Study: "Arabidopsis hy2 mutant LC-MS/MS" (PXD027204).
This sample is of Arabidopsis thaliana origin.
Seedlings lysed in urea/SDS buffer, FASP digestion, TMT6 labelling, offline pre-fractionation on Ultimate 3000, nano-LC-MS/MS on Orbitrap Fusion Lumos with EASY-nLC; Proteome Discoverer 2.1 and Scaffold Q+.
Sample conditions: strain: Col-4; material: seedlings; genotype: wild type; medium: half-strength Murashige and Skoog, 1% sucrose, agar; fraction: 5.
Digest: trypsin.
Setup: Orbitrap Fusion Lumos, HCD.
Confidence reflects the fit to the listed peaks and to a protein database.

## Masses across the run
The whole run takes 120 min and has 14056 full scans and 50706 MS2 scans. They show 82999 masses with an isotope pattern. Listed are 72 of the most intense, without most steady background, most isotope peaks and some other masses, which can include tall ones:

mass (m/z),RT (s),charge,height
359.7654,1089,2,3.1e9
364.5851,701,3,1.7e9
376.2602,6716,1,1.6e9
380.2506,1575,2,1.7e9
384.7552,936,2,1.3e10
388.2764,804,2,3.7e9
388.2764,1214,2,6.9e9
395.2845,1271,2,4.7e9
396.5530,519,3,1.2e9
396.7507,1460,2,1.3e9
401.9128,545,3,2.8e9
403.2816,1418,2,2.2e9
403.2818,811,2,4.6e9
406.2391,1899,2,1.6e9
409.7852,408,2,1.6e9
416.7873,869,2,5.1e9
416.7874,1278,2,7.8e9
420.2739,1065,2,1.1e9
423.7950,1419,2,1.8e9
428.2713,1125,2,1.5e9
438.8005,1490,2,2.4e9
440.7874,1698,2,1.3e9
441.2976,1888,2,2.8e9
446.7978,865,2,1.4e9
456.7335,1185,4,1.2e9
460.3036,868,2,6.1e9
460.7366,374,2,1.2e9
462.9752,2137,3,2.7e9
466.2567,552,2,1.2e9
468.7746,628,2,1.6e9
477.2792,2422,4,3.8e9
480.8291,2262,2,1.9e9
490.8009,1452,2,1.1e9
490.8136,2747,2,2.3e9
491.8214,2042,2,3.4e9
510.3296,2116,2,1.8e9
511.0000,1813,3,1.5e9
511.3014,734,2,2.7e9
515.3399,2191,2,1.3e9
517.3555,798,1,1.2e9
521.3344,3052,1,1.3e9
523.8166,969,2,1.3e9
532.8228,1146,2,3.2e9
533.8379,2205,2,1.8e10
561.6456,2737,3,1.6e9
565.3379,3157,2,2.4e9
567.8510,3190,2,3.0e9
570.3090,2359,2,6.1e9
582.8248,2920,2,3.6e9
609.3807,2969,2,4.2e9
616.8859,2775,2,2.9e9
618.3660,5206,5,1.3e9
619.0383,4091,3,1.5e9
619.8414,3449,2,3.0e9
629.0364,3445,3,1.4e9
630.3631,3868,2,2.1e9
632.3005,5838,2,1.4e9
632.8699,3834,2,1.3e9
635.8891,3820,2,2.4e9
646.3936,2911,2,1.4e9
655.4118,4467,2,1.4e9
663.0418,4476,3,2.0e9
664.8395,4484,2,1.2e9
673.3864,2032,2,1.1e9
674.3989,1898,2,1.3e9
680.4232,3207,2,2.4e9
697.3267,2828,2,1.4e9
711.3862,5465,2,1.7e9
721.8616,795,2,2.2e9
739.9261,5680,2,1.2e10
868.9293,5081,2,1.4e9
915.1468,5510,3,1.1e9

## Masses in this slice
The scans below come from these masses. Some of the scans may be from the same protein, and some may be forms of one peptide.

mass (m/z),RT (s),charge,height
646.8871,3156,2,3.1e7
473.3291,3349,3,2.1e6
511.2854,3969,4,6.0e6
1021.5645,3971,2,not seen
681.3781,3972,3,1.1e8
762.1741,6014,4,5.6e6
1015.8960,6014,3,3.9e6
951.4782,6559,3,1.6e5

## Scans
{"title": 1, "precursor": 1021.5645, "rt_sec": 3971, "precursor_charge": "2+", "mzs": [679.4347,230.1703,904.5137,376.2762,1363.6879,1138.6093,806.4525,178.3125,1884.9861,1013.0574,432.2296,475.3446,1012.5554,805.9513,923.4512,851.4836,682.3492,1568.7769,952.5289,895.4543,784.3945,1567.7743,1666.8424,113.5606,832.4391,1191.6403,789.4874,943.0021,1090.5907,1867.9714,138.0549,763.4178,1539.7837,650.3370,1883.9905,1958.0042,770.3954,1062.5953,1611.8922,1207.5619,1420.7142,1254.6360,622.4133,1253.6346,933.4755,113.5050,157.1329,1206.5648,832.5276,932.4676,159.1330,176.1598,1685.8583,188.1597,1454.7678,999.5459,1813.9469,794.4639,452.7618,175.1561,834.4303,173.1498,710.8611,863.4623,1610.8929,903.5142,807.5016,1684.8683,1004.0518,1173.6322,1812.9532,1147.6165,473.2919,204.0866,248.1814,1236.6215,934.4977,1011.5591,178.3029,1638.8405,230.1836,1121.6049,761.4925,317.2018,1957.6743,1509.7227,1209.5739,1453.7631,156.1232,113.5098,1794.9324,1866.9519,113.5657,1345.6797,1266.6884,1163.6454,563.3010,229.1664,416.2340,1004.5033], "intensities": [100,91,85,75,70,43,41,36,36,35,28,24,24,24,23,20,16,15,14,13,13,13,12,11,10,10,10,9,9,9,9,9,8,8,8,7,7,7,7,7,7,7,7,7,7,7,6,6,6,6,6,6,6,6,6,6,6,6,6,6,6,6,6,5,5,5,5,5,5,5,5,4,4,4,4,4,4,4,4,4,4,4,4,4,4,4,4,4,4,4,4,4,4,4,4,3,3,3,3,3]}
Proposed sequence: (tmt)-SDK(tmt)DWTGDGFVK(tmt) - firm
From: Dihydropyrimidine dehydrogenase (NADP(+)), chloroplastic (PYD1, Q9LVI9)
Assignments: tag ion at 230.17 | b1 at 317.20 | y1 at 376.28 | b2 at 432.23 | internal DK(tmt) at 473.29 | y2 at 475.34 | y3 at 622.41 | y4 at 679.43 | b8++ at 682.35 | b9++ at 710.86 | a3 at 761.49 | b10++ at 784.39 | b3 at 789.49 | y5 at 794.46 | y10++ at 805.95 | y10++ M+1 at 806.45 | y6 at 851.48 | y11++ at 863.46 | b4 at 904.51 | y7 at 952.53 | precursor-H2O++ at 1012.56 | precursor-NH3++ at 1013.06 | a5 at 1062.60 | b5 at 1090.59 | y8 at 1138.61 | a6 at 1163.65 | b6-H2O at 1173.63 | b6 at 1191.64 | y9-NH3 at 1236.62 | y9 at 1253.63 | y9 M+1 at 1254.64 | b8-H2O at 1345.68 | b8 at 1363.69 | b9 at 1420.71 | a10 at 1539.78 | b10 at 1567.77 | b10 M+1 at 1568.78 | y10 at 1610.89 | y10 M+1 at 1611.89 | b11 at 1666.84

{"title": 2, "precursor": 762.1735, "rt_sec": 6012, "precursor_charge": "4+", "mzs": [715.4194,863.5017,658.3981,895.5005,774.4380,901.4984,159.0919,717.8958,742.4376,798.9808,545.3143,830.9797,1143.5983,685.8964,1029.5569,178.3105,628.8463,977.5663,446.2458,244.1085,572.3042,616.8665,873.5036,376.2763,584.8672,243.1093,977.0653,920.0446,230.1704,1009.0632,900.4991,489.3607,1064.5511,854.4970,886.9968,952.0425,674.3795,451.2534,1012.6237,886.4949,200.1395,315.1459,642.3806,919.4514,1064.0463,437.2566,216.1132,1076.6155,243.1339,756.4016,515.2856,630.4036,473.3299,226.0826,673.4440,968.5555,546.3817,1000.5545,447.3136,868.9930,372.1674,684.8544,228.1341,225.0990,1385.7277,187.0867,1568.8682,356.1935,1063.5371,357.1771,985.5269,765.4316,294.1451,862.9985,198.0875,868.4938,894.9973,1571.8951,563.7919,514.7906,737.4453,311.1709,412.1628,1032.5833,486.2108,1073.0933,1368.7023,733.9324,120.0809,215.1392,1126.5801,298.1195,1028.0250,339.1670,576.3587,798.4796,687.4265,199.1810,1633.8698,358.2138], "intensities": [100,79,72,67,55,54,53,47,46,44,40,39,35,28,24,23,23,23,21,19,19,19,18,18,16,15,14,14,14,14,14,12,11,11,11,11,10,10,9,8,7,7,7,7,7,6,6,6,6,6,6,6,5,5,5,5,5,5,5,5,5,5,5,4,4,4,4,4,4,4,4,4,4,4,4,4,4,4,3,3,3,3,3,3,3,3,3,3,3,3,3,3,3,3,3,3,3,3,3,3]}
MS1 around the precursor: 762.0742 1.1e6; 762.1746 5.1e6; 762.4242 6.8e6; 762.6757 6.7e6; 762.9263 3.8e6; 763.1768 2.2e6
Proposed sequence: (tmt)-TDVIGWQNIELISDRPLETM(ox)LK(tmt) - firm
From: Dihydropyrimidine dehydrogenase (NADP(+)), chloroplastic (PYD1, Q9LVI9)
Assignments: imm. W at 159.09 | internal NI-CO at 200.14 | internal IE-CO at 215.14 | internal GW-CO at 216.11 | internal NI at 228.13 | tag ion at 230.17 | internal QN at 243.11 | internal IE at 243.13 | internal GW at 244.11 | internal WQ at 315.15 | internal NIE-H2O at 339.17 | internal QNI at 356.19 | internal NIE at 357.18 | internal GWQ at 372.17 | y1 at 376.28 | b2 at 446.25 | internal GWQN at 486.21 | y2 at 489.36 | b3 at 545.31 | y8-CH4SO++ at 584.87 | y8++ at 616.87 | a4 at 630.40 | y9-CH4SO++ at 642.38 | b4 at 658.40 | y4-CH4SO at 673.44 | y9++ at 674.38 | y10-CH4SO++ at 685.90 | a5 at 687.43 | b5 at 715.42 | y10++ at 717.90 | y4 at 737.45 | y11-CH4SO++ at 742.44 | y11-H2O++ at 765.43 | y11++ at 774.44 | y12-CH4SO++ at 798.98 | y12++ at 830.98 | y13-CH4SO++ at 863.50 | a6 at 873.50 | y13-H2O++ at 886.49 | y13-H2O++ M+1 at 887.00 | y13++ at 895.50 | b6 at 901.50 | y14-CH4SO++ at 920.04 | y14++ at 952.04 | y15-CH4SO++ at 977.07 | y15-CH4SO++ M+1 at 977.57 | b15++ at 985.53 | y15-NH3++ at 1000.55 | y15++ at 1009.06 | y7-CH4SO at 1012.62 | b7 at 1029.56 | y16++ at 1073.09 | y7 at 1076.62 | b8-NH3 at 1126.58 | b8 at 1143.60 | b10-NH3 at 1368.70 | b10 at 1385.73

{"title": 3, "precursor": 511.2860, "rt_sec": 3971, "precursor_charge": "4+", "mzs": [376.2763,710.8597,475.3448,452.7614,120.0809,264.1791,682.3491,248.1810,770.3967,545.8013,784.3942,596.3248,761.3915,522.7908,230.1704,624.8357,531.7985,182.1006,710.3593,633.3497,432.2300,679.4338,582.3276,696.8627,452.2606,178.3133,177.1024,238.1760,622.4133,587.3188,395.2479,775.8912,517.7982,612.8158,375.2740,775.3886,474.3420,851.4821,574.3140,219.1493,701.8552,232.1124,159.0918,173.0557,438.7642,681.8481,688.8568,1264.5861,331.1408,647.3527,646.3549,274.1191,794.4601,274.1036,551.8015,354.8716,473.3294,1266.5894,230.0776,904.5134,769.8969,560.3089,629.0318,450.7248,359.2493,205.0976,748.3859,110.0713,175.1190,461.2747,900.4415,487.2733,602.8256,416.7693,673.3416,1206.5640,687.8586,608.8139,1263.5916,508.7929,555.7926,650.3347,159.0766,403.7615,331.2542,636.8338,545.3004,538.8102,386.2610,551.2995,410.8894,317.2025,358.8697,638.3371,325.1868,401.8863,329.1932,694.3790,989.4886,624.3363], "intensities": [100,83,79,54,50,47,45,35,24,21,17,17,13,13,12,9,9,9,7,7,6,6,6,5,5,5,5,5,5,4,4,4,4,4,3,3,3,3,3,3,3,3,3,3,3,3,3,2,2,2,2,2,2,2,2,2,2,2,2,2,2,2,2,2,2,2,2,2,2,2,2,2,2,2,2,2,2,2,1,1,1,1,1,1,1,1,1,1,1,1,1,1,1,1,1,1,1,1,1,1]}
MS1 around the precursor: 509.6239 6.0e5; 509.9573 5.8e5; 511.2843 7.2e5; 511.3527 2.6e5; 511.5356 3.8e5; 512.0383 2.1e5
The same neutral mass as scan 1, in a different charge state and at about the same time. The peaks in common include scan 1's b9++, b10++, y1, y2, y3, y4, y5 and y6.
Proposed sequence: (tmt)-SDK(tmt)DWTGDGFVK(tmt) - firm
From: Dihydropyrimidine dehydrogenase (NADP(+)), chloroplastic (PYD1, Q9LVI9)
Assignments: imm. F at 120.08 | internal TG at 159.08 | imm. W at 159.09 | internal GD at 173.06 | internal GF-CO at 177.10 | internal GF at 205.10 | internal GDG at 230.08 | tag ion at 230.17 | y2++ at 238.18 | internal TGD at 274.10 | b1 at 317.20 | y1-NH3 at 359.25 | y1 at 376.28 | b3++ at 395.25 | b2 at 432.23 | b4++ at 452.76 | y2 at 475.34 | b5++ at 545.80 | b6-H2O++ at 587.32 | b6++ at 596.32 | y3 at 622.41 | b7++ at 624.84 | b8-H2O++ at 673.34 | y4 at 679.43 | b8++ at 682.35 | b9-H2O++ at 701.86 | b9++ at 710.86 | b10-H2O++ at 775.39 | b10-H2O++ M+1 at 775.89 | b10++ at 784.39 | y5 at 794.46 | y6 at 851.48 | b4 at 904.51

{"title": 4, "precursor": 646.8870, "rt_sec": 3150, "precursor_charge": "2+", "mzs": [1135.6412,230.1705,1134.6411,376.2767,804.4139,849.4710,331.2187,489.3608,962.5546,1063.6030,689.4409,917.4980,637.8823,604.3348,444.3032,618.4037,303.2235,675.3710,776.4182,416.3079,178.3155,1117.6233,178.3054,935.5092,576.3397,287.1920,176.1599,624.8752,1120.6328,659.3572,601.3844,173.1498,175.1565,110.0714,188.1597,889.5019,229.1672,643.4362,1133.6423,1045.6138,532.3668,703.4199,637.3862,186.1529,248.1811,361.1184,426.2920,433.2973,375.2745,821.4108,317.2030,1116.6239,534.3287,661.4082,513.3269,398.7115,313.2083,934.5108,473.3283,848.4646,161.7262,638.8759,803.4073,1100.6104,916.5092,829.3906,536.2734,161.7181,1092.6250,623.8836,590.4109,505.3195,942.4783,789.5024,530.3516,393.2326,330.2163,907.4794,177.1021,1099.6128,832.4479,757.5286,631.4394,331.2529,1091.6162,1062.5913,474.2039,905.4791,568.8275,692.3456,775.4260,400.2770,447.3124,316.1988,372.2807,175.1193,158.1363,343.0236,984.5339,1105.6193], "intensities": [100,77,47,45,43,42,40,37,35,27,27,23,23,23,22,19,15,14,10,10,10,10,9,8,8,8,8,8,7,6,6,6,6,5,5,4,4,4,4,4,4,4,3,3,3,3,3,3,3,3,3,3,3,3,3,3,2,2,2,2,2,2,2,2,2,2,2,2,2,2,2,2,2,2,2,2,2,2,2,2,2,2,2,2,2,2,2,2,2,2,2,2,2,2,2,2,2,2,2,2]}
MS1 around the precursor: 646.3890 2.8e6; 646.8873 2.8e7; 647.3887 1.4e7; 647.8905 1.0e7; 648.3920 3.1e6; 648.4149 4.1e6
Proposed sequence: (tmt)-TLC(cam)AELK(tmt) - firm
From: Dihydropyrimidine dehydrogenase (NADP(+)), chloroplastic (PYD1, Q9LVI9)
Assignments: tag ion at 230.17 | a1 at 303.22 | b1 at 331.22 | internal C(cam)AE at 361.12 | y1 at 376.28 | a2 at 416.31 | b2-H2O at 426.29 | b2 at 444.30 | internal LC(cam)AE at 474.20 | y2 at 489.36 | a3 at 576.34 | b3 at 604.33 | y3 at 618.40 | precursor-H2O++ at 637.88 | b4 at 675.37 | y4 at 689.44 | a5 at 776.42 | b5 at 804.41 | y5-NH3 at 832.45 | y5 at 849.47 | a6 at 889.50 | b6 at 917.50 | y6 at 962.55

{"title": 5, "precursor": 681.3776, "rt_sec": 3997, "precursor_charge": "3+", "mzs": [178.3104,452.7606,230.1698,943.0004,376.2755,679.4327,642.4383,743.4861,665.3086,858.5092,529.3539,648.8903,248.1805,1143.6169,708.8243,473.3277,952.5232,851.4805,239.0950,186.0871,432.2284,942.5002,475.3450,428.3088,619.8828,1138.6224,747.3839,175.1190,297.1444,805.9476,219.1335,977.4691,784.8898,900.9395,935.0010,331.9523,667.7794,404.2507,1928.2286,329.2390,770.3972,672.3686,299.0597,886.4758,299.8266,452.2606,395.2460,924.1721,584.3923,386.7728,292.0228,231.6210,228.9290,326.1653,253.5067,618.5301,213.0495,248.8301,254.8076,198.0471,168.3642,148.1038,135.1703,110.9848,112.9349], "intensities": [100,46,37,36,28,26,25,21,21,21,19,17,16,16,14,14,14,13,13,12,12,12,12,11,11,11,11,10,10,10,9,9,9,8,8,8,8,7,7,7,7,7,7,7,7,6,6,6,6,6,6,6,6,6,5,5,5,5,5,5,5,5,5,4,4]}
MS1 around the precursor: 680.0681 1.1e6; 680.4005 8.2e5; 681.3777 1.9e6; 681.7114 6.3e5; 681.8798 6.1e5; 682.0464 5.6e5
Same neutral mass as scan 1, in a different charge state and at about the same time. The peaks in common include scan 1's b2, y1, y2, y4, y6, y7 and y10++.
Proposed sequence: (tmt)-SDK(tmt)DWTGDGFVK(tmt) - firm
From: Dihydropyrimidine dehydrogenase (NADP(+)), chloroplastic (PYD1, Q9LVI9)
Assignments: tag ion at 230.17 | y1 at 376.28 | b3++ at 395.25 | b2 at 432.23 | b4++ at 452.76 | y2 at 475.35 | y4 at 679.43 | y10++ at 805.95 | y6 at 851.48 | y7 at 952.52

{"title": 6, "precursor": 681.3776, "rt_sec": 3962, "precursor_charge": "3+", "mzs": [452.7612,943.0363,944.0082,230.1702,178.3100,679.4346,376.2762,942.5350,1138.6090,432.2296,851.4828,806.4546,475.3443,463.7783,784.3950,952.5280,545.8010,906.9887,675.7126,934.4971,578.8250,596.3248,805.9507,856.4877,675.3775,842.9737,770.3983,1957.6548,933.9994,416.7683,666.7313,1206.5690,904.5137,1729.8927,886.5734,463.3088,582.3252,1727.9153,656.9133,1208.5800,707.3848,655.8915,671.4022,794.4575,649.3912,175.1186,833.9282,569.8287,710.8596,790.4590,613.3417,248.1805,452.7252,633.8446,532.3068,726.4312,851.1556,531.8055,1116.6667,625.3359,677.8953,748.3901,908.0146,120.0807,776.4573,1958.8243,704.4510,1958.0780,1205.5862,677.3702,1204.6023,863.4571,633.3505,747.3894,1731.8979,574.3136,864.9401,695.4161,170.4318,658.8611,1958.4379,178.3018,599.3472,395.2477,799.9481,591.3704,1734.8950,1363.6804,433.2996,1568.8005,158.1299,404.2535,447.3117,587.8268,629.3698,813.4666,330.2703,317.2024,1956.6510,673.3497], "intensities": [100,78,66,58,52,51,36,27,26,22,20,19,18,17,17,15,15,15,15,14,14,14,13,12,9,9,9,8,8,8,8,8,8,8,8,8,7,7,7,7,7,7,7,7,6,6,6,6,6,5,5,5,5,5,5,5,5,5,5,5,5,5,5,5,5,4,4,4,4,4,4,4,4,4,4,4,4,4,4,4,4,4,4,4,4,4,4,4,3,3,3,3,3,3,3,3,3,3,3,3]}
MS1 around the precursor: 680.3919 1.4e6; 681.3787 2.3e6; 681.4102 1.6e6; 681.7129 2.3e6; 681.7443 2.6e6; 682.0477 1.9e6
The same precursor as scan 5. Shared peaks include scan 5's b3++, b4++, y1, y2, y4, y6, y7 and y10++.
Proposed sequence: (tmt)-SDK(tmt)DWTGDGFVK(tmt) - firm
From: Dihydropyrimidine dehydrogenase (NADP(+)), chloroplastic (PYD1, Q9LVI9)
Assignments: imm. F at 120.08 | tag ion at 230.17 | b1 at 317.20 | y1 at 376.28 | b3++ at 395.25 | b2 at 432.23 | b4++ at 452.76 | y2 at 475.34 | b5++ at 545.80 | b6++ at 596.32 | b8-H2O++ at 673.35 | precursor-H2O+++ at 675.38 | precursor-H2O+++ M+1 at 675.71 | y4 at 679.43 | b9++ at 710.86 | y5-H2O at 776.46 | b10++ at 784.40 | y5 at 794.46 | y10++ at 805.95 | y10++ M+1 at 806.45 | b11++ at 833.93 | y6 at 851.48 | y11++ at 863.46 | b4 at 904.51 | y7 at 952.53 | y8 at 1138.61 | b8 at 1363.68

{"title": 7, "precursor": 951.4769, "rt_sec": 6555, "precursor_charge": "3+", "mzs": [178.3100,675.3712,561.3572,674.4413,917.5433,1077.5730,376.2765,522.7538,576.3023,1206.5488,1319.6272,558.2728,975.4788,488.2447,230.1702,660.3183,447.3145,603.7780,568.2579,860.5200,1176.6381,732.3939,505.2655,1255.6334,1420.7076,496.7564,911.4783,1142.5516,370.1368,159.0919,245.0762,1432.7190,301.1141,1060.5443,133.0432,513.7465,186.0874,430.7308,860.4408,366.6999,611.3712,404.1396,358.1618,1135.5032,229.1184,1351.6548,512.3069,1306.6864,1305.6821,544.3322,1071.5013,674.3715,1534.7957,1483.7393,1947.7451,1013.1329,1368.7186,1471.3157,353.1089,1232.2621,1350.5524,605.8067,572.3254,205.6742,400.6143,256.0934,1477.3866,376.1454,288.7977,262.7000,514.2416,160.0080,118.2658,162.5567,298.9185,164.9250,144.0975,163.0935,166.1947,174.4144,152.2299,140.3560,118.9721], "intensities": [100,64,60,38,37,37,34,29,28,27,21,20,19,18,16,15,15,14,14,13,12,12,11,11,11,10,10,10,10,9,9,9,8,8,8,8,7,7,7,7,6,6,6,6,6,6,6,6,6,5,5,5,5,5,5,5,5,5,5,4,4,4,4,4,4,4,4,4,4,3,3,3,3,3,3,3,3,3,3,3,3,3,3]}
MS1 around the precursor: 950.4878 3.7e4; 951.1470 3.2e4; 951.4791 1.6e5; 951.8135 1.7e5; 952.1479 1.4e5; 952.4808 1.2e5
Proposed sequence: (tmt)-M(ox)GAAVGQDC(cam)ALLDEVC(cam)GWINAK(tmt) - firm
From: Dihydropyrimidine dehydrogenase (NADP(+)), chloroplastic (PYD1, Q9LVI9)
Assignments: imm. C(cam) at 133.04 | imm. W at 159.09 | internal GQ at 186.09 | internal LD at 229.12 | tag ion at 230.17 | internal DE at 245.08 | internal GQD at 301.11 | internal LDE at 358.16 | y1 at 376.28 | internal C(cam)GW at 404.14 | y2 at 447.31 | b3 at 505.27 | b4-CH4SO at 512.31 | y3-NH3 at 544.33 | y3 at 561.36 | b4 at 576.30 | b5-CH4SO at 611.37 | y4 at 674.44 | b5 at 675.37 | b6 at 732.39 | y5 at 860.52 | b8-CH4SO at 911.48 | y6 at 917.54 | b8 at 975.48 | y7-NH3 at 1060.54 | y7 at 1077.57 | b9 at 1135.50 | b10-CH4SO at 1142.55 | y8 at 1176.64 | b10 at 1206.55 | b11-CH4SO at 1255.63 | y9 at 1305.68 | y9 M+1 at 1306.69 | b11 at 1319.63 | b12-CH4SO at 1368.72 | y10 at 1420.71 | b12 at 1432.72 | b13-CH4SO at 1483.74

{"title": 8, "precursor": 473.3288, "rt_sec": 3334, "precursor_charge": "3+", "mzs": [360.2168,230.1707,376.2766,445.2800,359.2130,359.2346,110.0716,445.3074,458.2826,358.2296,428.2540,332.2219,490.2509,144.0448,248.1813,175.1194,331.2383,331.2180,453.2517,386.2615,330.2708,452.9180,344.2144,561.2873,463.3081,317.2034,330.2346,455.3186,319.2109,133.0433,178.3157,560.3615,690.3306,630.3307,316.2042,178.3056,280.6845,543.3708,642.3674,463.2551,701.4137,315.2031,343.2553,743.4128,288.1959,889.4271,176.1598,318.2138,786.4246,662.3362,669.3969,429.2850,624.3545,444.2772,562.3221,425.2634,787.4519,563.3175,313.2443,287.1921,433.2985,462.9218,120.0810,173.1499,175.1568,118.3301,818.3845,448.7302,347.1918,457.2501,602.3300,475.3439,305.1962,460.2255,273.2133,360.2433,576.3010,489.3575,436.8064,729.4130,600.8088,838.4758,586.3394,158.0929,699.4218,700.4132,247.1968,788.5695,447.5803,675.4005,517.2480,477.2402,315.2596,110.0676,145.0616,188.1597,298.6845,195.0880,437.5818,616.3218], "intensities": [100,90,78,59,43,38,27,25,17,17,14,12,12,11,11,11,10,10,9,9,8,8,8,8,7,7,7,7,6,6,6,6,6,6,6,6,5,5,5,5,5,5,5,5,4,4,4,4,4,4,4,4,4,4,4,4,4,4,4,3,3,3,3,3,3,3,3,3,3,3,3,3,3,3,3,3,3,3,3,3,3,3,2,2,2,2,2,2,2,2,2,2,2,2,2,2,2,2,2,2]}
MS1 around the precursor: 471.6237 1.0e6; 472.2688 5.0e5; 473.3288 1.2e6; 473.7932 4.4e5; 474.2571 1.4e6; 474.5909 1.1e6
Proposed sequence: no confident match

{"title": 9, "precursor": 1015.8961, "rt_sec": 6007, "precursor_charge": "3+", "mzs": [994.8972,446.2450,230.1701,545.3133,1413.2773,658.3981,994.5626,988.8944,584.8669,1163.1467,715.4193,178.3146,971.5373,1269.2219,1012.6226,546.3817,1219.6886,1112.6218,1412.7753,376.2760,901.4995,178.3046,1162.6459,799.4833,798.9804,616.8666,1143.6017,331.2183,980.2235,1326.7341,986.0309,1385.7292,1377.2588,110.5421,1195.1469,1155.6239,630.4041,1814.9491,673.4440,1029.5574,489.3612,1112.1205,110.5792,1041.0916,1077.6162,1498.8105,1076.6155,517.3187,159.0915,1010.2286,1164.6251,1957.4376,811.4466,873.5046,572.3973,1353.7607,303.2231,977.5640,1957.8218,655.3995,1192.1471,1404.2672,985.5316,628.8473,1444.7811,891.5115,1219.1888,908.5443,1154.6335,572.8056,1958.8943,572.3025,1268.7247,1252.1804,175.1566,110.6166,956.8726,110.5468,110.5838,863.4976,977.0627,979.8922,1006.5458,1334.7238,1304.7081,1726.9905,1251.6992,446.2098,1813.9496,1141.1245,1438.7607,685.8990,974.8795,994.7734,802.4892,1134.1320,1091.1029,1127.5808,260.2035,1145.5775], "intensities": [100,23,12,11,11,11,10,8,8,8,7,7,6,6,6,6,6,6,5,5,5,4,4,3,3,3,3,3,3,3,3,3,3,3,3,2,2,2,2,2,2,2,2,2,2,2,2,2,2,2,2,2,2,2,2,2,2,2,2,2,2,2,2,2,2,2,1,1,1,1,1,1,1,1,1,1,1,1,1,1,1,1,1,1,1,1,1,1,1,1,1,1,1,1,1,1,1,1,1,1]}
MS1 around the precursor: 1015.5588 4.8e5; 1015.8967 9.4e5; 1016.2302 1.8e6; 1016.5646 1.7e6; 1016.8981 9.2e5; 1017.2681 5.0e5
Same neutral mass as scan 2, in a different charge state and at about the same time. Recurring here: that scan's b7, b8, b10, b15++, y1, y2, y7 and y8++.
Proposed sequence: (tmt)-TDVIGWQNIELISDRPLETM(ox)LK(tmt) - firm
From: Dihydropyrimidine dehydrogenase (NADP(+)), chloroplastic (PYD1, Q9LVI9)
Assignments: imm. W at 159.09 | tag ion at 230.17 | a1 at 303.22 | b1 at 331.22 | y1 at 376.28 | b2 at 446.25 | y2 at 489.36 | a3 at 517.32 | b3 at 545.31 | y3-CH4SO at 572.40 | y8-CH4SO++ at 584.87 | y8++ at 616.87 | a4 at 630.40 | b4 at 658.40 | y4-CH4SO at 673.44 | b5 at 715.42 | y5-CH4SO at 802.49 | a6 at 873.50 | b6 at 901.50 | b15++ at 985.53 | b15++ M+1 at 986.03 | precursor-CH4SO+++ at 994.56 | precursor-NH3+++ at 1010.23 | y7-CH4SO at 1012.62 | b7 at 1029.56 | y7 at 1076.62 | y7 M+1 at 1077.62 | b8 at 1143.60 | b10 at 1385.73 | b11 at 1498.81 | b14 at 1813.95

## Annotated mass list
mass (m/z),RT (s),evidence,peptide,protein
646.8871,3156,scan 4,(tmt)-TLC(cam)AELK(tmt),PYD1
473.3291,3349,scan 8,unknown,-
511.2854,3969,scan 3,(tmt)-SDK(tmt)DWTGDGFVK(tmt),PYD1
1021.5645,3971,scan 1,(tmt)-SDK(tmt)DWTGDGFVK(tmt),PYD1
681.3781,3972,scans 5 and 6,(tmt)-SDK(tmt)DWTGDGFVK(tmt),PYD1
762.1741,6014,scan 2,(tmt)-TDVIGWQNIELISDRPLETM(ox)LK(tmt),PYD1
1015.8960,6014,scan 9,(tmt)-TDVIGWQNIELISDRPLETM(ox)LK(tmt),PYD1
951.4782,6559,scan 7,(tmt)-M(ox)GAAVGQDC(cam)ALLDEVC(cam)GWINAK(tmt),PYD1

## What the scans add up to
- Scans 1, 2, 3, 4, 5, 6, 7 and 9: 4 peptides of Dihydropyrimidine dehydrogenase (NADP(+)), chloroplastic (PYD1, Q9LVI9). These scans cover residues 122-143, 200-221, 353-359 and 407-418 of its 426 residues.